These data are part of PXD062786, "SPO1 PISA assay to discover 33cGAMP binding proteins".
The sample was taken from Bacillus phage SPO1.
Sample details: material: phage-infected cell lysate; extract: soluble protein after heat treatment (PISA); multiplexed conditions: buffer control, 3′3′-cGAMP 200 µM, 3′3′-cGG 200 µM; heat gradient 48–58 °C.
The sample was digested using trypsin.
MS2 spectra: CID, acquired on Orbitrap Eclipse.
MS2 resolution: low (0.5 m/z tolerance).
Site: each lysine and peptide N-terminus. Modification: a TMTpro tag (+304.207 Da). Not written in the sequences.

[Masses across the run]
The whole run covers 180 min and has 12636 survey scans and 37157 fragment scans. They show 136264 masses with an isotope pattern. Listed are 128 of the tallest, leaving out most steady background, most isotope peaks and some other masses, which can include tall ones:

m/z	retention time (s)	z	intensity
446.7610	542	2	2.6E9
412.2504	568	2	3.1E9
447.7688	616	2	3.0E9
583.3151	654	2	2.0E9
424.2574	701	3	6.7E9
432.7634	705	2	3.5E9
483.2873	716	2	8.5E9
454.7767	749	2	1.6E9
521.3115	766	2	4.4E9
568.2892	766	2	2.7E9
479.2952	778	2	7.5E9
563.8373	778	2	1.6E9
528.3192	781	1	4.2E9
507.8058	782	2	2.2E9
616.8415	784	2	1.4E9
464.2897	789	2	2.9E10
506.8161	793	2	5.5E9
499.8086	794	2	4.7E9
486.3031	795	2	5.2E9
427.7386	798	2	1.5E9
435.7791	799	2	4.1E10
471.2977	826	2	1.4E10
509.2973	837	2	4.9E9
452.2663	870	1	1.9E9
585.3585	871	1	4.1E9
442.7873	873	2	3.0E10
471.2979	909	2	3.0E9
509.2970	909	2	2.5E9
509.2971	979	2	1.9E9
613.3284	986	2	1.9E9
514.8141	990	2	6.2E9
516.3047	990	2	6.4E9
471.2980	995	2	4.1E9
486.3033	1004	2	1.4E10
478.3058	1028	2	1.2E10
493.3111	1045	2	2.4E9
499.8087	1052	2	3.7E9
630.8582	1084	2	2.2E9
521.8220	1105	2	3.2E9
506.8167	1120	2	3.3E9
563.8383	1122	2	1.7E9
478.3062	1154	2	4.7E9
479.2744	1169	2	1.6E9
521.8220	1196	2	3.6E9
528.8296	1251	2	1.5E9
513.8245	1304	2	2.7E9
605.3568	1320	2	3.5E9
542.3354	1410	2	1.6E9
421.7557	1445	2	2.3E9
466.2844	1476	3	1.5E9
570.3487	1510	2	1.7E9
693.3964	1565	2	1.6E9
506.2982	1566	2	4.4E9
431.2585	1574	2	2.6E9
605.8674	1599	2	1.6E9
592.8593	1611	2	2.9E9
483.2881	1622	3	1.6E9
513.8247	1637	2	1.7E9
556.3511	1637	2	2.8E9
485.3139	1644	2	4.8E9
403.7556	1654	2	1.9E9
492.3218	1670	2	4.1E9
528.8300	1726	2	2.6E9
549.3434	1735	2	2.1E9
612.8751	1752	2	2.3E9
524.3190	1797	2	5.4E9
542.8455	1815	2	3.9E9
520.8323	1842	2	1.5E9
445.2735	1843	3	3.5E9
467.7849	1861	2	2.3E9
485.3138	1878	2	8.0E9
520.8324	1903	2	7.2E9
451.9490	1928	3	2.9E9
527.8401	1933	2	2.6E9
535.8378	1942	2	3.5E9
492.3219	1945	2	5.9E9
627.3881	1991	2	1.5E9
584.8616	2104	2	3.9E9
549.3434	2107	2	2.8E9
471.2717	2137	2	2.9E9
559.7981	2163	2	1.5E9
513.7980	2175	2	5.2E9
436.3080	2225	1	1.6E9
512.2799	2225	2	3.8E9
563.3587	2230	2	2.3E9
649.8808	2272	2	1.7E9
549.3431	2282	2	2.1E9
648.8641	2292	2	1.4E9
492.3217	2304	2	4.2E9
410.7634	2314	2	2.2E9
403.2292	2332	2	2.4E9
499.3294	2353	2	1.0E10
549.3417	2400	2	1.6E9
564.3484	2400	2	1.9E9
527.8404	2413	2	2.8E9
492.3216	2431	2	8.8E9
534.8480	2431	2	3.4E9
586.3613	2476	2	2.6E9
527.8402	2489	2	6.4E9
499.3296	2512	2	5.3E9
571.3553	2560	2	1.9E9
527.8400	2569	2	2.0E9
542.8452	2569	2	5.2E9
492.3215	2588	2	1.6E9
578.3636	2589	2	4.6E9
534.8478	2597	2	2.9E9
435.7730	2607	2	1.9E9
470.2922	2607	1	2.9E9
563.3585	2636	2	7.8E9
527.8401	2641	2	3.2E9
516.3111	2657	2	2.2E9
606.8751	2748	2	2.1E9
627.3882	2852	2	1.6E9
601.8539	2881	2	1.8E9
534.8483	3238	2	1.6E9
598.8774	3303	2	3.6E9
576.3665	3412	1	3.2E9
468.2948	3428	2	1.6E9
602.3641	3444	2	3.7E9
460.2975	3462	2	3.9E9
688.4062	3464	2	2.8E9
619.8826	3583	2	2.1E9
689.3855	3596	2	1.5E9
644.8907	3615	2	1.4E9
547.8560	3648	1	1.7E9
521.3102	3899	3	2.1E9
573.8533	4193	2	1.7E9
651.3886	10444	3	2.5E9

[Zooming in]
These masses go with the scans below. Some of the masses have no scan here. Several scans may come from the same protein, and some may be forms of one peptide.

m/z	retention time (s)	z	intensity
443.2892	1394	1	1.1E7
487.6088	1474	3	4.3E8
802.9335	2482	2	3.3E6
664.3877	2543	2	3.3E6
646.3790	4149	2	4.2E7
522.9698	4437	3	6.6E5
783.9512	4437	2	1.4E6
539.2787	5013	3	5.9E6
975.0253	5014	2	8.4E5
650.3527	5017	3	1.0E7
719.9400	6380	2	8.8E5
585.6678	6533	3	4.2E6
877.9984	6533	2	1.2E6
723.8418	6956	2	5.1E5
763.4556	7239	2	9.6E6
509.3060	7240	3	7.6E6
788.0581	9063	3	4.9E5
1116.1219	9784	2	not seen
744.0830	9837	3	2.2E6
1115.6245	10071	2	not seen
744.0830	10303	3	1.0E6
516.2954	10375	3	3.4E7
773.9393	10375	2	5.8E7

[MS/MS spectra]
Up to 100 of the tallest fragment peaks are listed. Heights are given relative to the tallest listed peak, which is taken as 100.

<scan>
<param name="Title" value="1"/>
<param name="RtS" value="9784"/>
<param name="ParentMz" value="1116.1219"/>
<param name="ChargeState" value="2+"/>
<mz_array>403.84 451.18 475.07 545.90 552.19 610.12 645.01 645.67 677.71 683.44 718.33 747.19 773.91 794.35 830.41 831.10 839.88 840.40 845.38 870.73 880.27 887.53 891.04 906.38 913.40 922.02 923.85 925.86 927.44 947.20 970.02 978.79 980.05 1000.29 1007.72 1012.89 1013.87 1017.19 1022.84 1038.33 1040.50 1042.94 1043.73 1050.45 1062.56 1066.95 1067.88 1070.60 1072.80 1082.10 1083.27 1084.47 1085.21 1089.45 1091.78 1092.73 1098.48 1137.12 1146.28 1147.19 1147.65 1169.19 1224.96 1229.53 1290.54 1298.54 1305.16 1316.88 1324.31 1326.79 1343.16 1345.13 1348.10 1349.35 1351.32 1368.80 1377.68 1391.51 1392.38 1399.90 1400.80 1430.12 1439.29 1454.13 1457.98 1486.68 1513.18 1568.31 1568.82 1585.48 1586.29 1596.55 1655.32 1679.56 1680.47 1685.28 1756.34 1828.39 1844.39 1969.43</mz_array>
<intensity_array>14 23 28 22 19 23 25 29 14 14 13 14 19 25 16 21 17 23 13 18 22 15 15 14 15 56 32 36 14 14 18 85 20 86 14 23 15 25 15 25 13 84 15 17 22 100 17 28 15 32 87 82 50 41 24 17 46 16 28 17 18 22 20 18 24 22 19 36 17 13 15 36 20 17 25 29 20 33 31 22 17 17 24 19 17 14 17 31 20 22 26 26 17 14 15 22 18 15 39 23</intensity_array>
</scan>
What each peak is: none made
Interpretation: no confident match

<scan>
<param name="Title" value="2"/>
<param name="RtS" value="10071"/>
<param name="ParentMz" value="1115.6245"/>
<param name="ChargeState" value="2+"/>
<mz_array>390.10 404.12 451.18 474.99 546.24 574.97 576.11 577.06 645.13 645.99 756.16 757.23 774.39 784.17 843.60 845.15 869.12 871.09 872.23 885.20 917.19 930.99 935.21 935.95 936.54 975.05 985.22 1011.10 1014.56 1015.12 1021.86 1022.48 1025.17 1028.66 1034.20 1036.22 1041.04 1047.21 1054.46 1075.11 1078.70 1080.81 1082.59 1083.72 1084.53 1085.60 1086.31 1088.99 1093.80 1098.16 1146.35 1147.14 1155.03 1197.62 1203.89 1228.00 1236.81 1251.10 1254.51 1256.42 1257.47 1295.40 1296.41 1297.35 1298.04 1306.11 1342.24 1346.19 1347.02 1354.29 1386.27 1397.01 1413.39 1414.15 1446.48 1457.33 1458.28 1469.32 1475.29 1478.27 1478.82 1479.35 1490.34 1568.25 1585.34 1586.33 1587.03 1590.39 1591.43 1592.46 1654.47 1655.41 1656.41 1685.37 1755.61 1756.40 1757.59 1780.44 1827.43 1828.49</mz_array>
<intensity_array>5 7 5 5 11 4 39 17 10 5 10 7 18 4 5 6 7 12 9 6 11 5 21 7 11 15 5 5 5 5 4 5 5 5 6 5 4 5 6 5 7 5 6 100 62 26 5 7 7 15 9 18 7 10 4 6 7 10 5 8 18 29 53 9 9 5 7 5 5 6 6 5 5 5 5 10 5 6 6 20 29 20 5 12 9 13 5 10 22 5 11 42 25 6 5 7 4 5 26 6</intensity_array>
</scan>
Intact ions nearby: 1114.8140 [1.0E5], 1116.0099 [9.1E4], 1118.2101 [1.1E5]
What each peak is: 404.12 b1; 546.24 b3; 645.13 b4; 645.99 b4 13C; 774.39 b5; 1084.53 y10; 1085.60 y10 13C; 1146.35 b9; 1446.48 b12
Interpretation: VAAVEAEGDAQTGINIVLR
P(correct): 98%

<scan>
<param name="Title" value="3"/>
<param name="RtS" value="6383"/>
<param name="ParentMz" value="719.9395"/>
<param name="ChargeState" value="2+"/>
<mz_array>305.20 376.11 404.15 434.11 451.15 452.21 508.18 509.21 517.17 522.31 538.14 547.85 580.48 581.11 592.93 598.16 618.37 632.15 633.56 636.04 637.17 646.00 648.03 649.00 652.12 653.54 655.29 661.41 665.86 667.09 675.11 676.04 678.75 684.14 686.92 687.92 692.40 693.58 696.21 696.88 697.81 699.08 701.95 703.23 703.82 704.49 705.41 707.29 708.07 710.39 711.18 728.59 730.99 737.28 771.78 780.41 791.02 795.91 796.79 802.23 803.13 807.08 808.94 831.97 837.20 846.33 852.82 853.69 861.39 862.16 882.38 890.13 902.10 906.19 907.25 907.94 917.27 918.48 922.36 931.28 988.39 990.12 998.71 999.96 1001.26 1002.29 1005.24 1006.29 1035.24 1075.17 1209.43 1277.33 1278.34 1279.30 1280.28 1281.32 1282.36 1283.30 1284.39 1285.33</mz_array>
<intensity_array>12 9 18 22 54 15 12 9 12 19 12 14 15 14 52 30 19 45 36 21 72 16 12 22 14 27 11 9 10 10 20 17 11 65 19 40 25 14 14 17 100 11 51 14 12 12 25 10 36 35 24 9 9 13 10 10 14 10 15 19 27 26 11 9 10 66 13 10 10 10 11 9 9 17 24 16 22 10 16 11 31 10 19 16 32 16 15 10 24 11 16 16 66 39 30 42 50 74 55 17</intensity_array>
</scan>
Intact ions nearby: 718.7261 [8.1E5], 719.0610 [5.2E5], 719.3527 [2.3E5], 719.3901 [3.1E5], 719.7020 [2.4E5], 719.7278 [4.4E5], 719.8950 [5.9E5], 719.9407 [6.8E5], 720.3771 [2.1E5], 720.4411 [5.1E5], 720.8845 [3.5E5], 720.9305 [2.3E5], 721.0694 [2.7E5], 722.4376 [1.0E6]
What each peak is: 376.11 a1; 404.15 b1; 434.11 y1-NH3; 451.15 y1; 452.21 y1 13C; 517.17 b2; 522.31 y2; 592.93 y3; 632.15 b3; 708.07 y4; 846.33 b5; 917.27 b6; 922.36 y6; 988.39 b7; 1035.24 y7
Interpretation: VLDVDAAK
P(correct): 99%

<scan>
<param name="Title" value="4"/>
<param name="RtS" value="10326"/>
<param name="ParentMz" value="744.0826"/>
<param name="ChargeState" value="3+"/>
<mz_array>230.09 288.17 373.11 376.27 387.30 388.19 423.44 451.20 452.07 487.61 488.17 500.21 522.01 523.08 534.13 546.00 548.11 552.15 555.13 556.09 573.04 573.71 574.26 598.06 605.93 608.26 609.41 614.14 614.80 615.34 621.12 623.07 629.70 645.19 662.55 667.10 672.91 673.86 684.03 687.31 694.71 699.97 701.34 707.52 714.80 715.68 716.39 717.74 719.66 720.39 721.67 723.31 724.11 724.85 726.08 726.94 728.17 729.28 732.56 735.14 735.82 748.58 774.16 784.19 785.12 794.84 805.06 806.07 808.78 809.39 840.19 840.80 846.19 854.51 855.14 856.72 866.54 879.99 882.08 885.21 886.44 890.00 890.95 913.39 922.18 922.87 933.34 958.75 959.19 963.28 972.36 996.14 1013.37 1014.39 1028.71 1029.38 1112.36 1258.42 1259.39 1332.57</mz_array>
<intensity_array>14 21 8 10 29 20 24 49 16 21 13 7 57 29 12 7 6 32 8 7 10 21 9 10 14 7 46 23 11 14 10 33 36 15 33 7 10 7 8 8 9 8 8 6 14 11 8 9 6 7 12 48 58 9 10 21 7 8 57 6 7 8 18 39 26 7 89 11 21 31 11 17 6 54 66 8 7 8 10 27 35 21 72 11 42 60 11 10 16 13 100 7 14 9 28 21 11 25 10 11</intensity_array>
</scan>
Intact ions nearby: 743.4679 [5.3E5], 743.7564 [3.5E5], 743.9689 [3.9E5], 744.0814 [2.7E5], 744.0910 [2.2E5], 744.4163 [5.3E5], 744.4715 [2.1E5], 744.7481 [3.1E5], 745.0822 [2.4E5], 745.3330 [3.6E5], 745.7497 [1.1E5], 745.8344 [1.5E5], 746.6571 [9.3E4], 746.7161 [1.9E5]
The same neutral mass as scan 2, in a different charge state, but 4 min later. The peaks in common include scan 2's b3, b4 and b5.
What each peak is: 288.17 y2; 500.21 y4; 546.00 b3; 573.71 b9^2; 609.41 b10^2; 614.14 y5; 645.19 b4; 714.80 b12-H2O^2; 719.66 y14-H2O^2; 724.11 b12^2; 774.16 b5; 784.19 y7; 809.39 b14^2; 856.72 b15-H2O^2; 885.21 y8; 922.87 b16^2; 972.36 b17^2; 1013.37 y9; 1014.39 y9 13C; 1028.71 b18^2
Interpretation: VAAVEAEGDAQTGINIVLR
P(correct): 90%

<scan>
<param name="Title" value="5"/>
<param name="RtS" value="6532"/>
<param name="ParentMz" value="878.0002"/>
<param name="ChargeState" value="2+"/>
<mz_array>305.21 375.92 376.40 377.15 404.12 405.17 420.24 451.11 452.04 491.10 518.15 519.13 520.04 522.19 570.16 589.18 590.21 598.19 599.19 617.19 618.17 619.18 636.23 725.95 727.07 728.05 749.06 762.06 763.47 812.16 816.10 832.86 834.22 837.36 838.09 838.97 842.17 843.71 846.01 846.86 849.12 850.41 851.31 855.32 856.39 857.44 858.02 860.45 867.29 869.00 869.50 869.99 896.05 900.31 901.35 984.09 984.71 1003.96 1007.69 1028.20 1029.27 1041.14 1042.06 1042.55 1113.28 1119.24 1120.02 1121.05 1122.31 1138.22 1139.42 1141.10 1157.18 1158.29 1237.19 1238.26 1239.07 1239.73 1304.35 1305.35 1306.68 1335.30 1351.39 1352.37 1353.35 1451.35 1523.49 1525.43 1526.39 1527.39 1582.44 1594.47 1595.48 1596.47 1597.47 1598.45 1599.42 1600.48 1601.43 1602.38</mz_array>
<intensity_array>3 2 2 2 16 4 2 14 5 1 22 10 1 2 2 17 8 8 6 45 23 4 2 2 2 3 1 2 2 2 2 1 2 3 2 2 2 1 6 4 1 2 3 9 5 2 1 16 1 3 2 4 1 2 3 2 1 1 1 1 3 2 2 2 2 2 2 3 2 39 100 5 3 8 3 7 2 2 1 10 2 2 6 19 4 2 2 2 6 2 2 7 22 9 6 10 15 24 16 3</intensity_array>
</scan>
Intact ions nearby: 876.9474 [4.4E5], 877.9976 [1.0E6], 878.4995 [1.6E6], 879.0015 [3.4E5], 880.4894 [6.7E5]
What each peak is: 404.12 b1; 405.17 b1 13C; 451.11 y1; 452.04 y1 13C; 518.15 b2; 519.13 b2 13C; 589.18 a3; 598.19 y2; 617.19 b3; 618.17 b3 13C; 837.36 y4-H2O; 855.32 y4; 856.39 y4 13C; 869.00 precursor-H2O^2; 900.31 b6; 1138.22 y7; 1139.42 b8-H2O
Interpretation: VNVPGEQEFK
P(correct): 99%

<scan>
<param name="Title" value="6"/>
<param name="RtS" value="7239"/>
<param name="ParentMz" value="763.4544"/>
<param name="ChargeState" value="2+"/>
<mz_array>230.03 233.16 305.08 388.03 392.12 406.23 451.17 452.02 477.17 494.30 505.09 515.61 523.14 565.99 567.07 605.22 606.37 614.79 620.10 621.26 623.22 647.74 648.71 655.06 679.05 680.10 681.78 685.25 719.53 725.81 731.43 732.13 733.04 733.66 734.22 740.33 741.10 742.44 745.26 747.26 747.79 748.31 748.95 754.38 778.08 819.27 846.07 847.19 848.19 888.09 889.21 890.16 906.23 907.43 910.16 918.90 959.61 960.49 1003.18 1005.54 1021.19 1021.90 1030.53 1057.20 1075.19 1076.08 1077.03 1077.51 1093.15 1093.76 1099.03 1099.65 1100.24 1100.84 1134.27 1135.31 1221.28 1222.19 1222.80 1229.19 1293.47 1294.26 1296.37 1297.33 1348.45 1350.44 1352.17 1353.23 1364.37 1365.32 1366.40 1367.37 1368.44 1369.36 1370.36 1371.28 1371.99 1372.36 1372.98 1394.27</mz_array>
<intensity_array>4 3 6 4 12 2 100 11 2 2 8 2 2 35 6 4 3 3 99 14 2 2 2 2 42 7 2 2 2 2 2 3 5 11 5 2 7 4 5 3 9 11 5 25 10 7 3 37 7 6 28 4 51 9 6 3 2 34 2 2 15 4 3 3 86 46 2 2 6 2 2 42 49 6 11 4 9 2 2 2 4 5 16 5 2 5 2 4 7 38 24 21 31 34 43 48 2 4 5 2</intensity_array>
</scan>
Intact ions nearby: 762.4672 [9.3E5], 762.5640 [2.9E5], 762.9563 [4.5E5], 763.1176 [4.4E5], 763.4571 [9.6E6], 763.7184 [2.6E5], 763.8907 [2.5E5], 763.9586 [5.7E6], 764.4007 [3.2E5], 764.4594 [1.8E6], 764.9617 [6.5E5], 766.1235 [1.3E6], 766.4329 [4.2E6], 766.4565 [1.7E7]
What each peak is: 392.12 b1; 451.17 y1; 452.02 y1 13C; 477.17 a2; 505.09 b2; 565.99 y2; 567.07 y2 13C; 620.10 b3; 621.26 b3 13C; 679.05 y3; 680.10 y3 13C; 748.31 b4; 754.38 precursor-H2O^2; 778.08 y4; 819.27 a5; 847.19 b5; 848.19 b5 13C; 889.21 y5-NH3; 890.16 y5-NH3 13C; 906.23 y5; 907.43 y5 13C; 960.49 b6; 1021.19 y6; 1057.20 b7-H2O; 1075.19 b7; 1076.08 b7 13C; 1134.27 y7; 1135.31 y7 13C
Interpretation: SLDQVLDK
P(correct): 99%

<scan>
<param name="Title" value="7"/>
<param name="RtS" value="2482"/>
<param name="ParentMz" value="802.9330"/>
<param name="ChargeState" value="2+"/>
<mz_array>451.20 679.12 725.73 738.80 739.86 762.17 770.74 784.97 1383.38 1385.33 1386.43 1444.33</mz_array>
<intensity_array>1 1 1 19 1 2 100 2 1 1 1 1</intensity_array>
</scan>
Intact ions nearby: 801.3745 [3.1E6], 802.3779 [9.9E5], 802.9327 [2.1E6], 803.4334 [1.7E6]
What each peak is: none made
Interpretation: M(ox)NIAEQM(ox)K
P(correct): 90%

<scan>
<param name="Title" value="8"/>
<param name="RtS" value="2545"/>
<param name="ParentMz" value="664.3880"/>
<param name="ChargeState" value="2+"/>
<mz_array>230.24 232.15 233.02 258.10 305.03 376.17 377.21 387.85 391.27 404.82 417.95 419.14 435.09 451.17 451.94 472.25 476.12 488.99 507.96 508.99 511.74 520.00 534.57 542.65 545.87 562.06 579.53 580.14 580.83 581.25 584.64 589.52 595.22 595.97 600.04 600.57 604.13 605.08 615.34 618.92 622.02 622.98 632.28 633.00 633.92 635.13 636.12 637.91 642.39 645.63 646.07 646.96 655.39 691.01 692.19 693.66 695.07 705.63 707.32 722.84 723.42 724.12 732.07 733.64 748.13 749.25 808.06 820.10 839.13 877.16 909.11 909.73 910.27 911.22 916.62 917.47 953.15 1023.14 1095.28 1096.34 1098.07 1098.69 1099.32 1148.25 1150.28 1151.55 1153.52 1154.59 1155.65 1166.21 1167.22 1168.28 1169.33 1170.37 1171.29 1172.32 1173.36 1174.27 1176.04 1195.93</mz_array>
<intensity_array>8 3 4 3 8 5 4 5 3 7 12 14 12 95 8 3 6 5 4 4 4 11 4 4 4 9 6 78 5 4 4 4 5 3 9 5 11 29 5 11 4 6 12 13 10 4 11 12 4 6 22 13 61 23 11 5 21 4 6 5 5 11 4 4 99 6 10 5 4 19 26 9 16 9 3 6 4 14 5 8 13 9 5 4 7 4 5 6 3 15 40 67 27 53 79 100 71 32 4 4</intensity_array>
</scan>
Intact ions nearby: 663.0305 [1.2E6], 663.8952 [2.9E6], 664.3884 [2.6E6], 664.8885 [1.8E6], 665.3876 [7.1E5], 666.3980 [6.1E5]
What each peak is: 417.95 b1; 451.17 y1; 488.99 b2; 562.06 y2-H2O; 580.14 y2; 633.00 b4; 655.39 precursor-H2O^2; 695.07 y3; 748.13 b5; 749.25 b5 13C; 839.13 y5; 877.16 b6; 910.27 y6; 911.22 y6 13C
Interpretation: IAGSDEK
P(correct): 95%

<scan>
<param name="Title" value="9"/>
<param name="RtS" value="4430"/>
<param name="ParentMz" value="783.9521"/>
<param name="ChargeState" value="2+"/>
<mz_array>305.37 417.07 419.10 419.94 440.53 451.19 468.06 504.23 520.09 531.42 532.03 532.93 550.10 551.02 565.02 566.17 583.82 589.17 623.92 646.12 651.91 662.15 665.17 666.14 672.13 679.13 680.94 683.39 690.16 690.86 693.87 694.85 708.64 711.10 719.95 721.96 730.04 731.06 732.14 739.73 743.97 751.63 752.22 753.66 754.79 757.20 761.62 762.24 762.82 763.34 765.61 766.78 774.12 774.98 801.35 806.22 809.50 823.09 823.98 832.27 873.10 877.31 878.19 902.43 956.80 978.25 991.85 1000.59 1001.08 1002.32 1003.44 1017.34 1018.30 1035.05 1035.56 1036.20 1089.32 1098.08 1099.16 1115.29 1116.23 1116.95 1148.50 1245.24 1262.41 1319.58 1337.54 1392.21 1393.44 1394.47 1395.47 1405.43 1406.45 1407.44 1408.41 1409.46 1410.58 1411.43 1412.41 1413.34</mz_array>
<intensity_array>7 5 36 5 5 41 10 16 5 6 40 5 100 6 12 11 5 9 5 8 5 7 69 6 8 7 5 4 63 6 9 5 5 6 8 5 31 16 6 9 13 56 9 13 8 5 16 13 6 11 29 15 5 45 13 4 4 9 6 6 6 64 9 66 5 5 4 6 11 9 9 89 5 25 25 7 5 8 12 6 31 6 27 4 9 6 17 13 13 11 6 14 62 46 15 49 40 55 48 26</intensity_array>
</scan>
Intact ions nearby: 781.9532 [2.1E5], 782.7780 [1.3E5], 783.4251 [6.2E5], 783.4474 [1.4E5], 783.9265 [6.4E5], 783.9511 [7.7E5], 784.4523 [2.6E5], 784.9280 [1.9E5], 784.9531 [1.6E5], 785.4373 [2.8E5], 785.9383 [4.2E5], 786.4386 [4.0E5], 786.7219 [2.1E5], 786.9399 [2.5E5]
What each peak is: 419.10 b1; 419.94 b1 13C; 451.19 y1; 504.23 a2; 532.03 b2; 532.93 b2 13C; 550.10 y2; 551.02 y2 13C; 589.17 b3; 665.17 y3; 666.14 y3 13C; 672.13 b4-H2O; 690.16 b4; 762.24 y4-H2O; 774.98 precursor-H2O^2; 877.31 y5; 878.19 y5 13C; 902.43 b6; 978.25 y6; 1017.34 b7; 1035.56 y7; 1116.23 b8; 1148.50 y8
Interpretation: NIGTPDDVK
P(correct): 99%

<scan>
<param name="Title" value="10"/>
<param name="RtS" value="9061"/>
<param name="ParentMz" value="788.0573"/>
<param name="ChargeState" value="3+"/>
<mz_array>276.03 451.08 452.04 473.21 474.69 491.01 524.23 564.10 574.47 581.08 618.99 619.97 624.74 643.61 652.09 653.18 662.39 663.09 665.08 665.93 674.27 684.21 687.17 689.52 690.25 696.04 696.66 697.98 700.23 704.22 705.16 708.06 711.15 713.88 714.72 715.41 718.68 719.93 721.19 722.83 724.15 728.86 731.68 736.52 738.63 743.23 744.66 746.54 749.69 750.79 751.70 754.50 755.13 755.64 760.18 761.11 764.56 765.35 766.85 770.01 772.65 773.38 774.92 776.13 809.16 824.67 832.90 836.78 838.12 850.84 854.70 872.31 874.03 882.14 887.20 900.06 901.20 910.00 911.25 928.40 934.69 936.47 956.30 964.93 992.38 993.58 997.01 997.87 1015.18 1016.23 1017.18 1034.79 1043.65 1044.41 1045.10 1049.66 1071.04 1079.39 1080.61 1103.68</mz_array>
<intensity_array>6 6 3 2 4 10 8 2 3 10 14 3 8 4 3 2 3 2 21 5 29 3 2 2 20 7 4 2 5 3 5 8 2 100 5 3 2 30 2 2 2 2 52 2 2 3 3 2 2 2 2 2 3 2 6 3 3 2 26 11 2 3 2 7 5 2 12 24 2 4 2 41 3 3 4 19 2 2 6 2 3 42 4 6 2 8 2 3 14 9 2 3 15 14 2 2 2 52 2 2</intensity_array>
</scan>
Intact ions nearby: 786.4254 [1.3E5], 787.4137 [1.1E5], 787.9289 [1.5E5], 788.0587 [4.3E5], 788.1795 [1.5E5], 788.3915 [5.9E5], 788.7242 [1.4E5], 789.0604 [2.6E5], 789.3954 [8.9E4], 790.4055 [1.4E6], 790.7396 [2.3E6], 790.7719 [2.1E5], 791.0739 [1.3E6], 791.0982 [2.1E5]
What each peak is: 276.03 y2; 491.01 y5; 581.08 b7^2; 618.99 y6; 619.97 y6 13C; 665.08 b9-H2O^2; 674.27 b9^2; 690.25 y7; 731.68 b10^2; 836.78 b12^2; 872.31 b13^2; 900.06 y9; 901.20 y9 13C; 936.47 b14^2; 1015.18 y10; 1016.23 y10 13C; 1043.65 b17^2; 1079.39 b18^2
Interpretation: EDHVYVNSVDPLAQGGTAW
P(correct): 99%

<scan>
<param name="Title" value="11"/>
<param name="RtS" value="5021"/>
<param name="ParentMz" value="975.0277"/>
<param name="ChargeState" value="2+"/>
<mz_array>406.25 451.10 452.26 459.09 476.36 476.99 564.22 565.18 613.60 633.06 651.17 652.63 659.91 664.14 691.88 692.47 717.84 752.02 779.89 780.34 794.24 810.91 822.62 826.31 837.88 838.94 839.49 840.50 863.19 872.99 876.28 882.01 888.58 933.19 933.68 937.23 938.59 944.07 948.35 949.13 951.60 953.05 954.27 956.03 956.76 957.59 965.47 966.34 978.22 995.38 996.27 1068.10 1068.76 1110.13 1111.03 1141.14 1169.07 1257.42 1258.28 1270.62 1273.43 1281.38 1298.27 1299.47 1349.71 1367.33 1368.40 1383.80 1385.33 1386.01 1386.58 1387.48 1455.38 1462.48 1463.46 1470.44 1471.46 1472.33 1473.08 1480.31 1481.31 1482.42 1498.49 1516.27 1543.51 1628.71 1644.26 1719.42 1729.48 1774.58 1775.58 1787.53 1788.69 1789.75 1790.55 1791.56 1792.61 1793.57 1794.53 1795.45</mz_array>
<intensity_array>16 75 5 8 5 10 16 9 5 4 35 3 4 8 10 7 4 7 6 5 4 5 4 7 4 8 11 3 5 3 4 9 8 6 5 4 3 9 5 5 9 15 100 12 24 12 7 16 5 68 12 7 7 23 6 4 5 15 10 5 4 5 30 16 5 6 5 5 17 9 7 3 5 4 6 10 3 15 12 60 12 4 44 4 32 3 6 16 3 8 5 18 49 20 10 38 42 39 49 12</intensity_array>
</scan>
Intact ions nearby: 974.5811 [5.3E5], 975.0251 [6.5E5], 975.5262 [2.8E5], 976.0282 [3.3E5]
What each peak is: 406.25 b1; 451.10 y1; 452.26 y1 13C; 459.09 b2-H2O; 476.99 b2; 564.22 y2 or b3; 651.17 y3; 664.14 a4; 780.34 y4; 839.49 b5; 840.50 b5 13C; 863.19 y5-H2O; 937.23 b6-NH3; 954.27 b6; 978.22 y6-NH3; 995.38 y6; 996.27 y6 13C; 1068.10 b7; 1110.13 y7; 1111.03 y7 13C; 1257.42 y8; 1258.28 y8 13C; 1281.38 b9-NH3; 1298.27 b9; 1385.33 b10 or y9; 1470.44 a11; 1472.33 y10; 1498.49 b11; 1543.51 y11
Interpretation: TASQFDNTESIK
P(correct): 99%

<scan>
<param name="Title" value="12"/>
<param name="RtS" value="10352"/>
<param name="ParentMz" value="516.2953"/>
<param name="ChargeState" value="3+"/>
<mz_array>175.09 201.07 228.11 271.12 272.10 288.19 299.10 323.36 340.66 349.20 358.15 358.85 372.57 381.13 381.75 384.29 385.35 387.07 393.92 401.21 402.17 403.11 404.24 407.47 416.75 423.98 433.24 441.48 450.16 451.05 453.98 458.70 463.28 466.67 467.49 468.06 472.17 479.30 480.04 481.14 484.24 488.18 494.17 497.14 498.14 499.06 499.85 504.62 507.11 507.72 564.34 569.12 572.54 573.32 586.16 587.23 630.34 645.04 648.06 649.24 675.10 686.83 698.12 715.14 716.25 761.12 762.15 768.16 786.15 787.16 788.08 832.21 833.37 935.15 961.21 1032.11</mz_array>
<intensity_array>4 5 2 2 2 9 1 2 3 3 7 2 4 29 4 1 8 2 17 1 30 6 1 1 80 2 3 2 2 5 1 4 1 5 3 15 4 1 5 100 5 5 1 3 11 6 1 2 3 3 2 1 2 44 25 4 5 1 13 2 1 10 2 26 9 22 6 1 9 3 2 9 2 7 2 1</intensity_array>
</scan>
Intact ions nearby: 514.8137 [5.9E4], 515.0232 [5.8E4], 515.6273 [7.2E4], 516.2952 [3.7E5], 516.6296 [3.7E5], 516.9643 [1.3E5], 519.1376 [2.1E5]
What each peak is: 288.19 y2; 358.15 y6^2; 381.13 b4^2; 393.92 y7^2; 402.17 y3; 403.11 y3 13C; 416.75 b5^2; 450.16 y8^2; 481.14 b6^2; 497.14 y4-H2O; 498.14 y4-NH3; 573.32 b8^2; 586.16 y5; 587.23 y5 13C; 648.06 b3; 649.24 b3 13C; 686.83 b10^2; 715.14 y6; 716.25 y6 13C; 761.12 b4; 762.15 b4 13C; 786.15 y7; 787.16 y7 13C; 832.21 b5; 833.37 b5 13C
Interpretation: VDELAEALNLR
P(correct): 99%

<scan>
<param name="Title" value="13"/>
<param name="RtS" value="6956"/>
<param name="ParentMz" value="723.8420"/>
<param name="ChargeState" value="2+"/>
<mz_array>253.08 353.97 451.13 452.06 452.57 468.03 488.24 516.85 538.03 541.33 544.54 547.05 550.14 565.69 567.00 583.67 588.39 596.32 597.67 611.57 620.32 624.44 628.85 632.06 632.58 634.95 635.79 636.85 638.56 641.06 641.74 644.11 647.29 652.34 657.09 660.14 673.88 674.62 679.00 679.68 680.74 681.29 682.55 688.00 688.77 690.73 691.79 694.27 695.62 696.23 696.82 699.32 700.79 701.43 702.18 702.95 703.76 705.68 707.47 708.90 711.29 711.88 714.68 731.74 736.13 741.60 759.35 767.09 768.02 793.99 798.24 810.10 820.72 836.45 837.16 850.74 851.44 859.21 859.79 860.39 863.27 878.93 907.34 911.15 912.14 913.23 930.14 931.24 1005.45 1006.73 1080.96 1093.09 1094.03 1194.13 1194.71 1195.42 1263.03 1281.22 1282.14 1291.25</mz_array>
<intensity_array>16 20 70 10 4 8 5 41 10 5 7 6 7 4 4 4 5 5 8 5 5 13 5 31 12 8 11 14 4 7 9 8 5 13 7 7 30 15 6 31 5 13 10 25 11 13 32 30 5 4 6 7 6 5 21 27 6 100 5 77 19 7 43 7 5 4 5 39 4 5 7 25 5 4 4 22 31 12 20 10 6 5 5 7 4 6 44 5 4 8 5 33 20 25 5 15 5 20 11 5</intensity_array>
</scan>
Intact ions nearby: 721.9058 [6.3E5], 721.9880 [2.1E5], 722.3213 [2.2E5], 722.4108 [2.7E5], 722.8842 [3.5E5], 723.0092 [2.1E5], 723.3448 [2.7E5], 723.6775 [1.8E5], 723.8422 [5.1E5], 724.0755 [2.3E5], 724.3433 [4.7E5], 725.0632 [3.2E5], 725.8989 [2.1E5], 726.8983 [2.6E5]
What each peak is: 353.97 y3; 468.03 b1; 516.85 y4; 696.23 b3; 714.68 precursor-H2O^2; 767.09 b4; 768.02 b4 13C; 930.14 b5; 931.24 b5 13C; 1093.09 b6; 1094.03 b6 13C; 1194.13 b7; 1281.22 b8; 1282.14 b8 13C
Interpretation: YDLAYYTSM(ox)
P(correct): 99%

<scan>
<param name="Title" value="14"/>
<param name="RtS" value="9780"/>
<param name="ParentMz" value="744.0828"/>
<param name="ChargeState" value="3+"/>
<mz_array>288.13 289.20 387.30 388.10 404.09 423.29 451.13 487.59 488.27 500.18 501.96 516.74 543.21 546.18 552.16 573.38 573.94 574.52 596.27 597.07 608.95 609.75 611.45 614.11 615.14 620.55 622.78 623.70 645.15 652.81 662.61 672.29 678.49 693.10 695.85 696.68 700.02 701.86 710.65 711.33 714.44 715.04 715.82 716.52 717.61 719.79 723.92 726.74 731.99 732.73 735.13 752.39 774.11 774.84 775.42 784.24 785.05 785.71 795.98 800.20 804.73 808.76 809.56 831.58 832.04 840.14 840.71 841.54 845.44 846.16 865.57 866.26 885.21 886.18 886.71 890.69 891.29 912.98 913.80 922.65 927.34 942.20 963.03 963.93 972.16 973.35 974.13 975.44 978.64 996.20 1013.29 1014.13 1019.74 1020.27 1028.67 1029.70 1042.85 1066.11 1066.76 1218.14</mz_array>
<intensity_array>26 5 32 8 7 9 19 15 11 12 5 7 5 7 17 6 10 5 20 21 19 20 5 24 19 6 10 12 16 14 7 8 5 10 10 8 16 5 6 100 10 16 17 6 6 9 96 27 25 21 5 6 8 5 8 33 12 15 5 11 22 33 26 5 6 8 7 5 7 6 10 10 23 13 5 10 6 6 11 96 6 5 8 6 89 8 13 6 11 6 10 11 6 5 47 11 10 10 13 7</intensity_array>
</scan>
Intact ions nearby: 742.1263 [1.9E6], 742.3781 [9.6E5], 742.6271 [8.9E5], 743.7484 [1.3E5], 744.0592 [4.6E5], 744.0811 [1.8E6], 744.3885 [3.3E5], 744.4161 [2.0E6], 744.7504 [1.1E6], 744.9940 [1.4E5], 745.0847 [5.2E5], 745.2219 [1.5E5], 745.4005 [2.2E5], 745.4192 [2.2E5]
The same precursor as scan 4, but 9 min earlier. Shared peaks include scan 4's b16^2, b17^2, b18^2, y2, y4, y5, y7 and y8.
What each peak is: 288.13 y2; 387.30 y3; 388.10 y3 13C; 404.09 b1; 500.18 y4; 546.18 b3; 573.94 b9^2; 597.07 y5-NH3; 608.95 b10^2; 614.11 y5; 645.15 b4; 693.10 y13^2; 723.92 b12^2; 752.39 b13^2; 774.11 b5; 784.24 y7; 785.05 y7 13C; 808.76 b14^2; 845.44 b6; 885.21 y8; 886.18 y8 13C; 922.65 b16^2; 972.16 b17^2; 974.13 b7; 1013.29 y9 or b8-H2O; 1028.67 b18^2
Interpretation: VAAVEAEGDAQTGINIVLR
P(correct): 99%

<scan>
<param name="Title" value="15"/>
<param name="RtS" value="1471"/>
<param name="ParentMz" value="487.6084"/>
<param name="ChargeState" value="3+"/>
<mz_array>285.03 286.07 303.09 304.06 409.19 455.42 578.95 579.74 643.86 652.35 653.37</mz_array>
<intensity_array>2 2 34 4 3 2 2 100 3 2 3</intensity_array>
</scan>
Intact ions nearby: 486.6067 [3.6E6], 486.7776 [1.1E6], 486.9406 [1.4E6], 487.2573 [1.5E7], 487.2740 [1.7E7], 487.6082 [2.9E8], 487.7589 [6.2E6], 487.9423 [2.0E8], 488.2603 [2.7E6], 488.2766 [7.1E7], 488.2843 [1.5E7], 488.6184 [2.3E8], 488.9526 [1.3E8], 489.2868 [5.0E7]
What each peak is: 286.07 y2-NH3; 303.09 y2; 409.19 b5^2; 579.74 b8^2; 643.86 b9^2
Interpretation: SVIGRPEDQR
P(correct): 60%

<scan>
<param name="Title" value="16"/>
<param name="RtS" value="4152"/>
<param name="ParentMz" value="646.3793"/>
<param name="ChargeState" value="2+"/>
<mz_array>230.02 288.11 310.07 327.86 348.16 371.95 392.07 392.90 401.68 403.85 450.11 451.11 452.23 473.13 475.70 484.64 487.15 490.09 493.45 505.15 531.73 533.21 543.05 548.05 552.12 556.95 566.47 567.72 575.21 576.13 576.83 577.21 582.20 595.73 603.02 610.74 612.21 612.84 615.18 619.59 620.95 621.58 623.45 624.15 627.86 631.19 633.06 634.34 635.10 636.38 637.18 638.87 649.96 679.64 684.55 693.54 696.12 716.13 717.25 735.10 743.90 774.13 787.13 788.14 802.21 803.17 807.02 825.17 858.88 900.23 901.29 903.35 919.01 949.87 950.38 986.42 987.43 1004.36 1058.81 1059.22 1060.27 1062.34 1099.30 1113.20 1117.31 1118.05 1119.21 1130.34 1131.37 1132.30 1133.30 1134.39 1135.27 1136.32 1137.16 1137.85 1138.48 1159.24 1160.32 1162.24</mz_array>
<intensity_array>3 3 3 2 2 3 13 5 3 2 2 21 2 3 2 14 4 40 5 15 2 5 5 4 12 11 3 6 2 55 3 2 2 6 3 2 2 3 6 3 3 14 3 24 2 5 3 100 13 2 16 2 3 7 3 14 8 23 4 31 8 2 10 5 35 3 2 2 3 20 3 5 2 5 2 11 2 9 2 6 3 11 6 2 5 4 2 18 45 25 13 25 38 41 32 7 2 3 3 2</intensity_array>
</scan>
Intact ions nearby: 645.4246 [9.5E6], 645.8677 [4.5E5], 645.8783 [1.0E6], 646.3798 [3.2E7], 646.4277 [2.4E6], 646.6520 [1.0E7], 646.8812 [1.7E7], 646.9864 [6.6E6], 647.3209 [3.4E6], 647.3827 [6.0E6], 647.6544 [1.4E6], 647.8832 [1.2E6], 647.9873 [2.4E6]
What each peak is: 288.11 y2; 392.07 b1; 392.90 b1 13C; 473.13 y4-NH3; 487.15 b2-H2O; 490.09 y4; 505.15 b2; 576.13 b3; 637.18 precursor-H2O^2; 716.13 y6; 717.25 y6 13C; 787.13 y7; 788.14 y7 13C; 802.21 b5; 803.17 b5 13C; 900.23 y8; 901.29 y8 13C; 903.35 b6; 986.42 b7-H2O; 987.43 b7-H2O 13C; 1004.36 b7
Interpretation: SLAPETTIR
P(correct): 99%

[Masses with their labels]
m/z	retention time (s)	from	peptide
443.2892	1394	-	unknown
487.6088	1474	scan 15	SVIGRPEDQR (uncertain)
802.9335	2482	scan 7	M(ox)NIAEQM(ox)K
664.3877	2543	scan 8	IAGSDEK
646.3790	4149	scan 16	SLAPETTIR
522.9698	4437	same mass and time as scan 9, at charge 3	NIGTPDDVK
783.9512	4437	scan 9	NIGTPDDVK
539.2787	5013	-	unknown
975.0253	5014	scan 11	TASQFDNTESIK
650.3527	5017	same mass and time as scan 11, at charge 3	TASQFDNTESIK
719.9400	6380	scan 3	VLDVDAAK
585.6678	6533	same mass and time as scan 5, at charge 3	VNVPGEQEFK
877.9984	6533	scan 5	VNVPGEQEFK
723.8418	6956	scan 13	YDLAYYTSM(ox)
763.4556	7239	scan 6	SLDQVLDK
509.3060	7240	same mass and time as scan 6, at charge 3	SLDQVLDK
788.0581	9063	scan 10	EDHVYVNSVDPLAQGGTAW
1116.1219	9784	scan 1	unknown
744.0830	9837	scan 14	VAAVEAEGDAQTGINIVLR
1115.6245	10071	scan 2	VAAVEAEGDAQTGINIVLR
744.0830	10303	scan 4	VAAVEAEGDAQTGINIVLR
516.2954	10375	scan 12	VDELAEALNLR
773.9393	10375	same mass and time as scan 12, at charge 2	VDELAEALNLR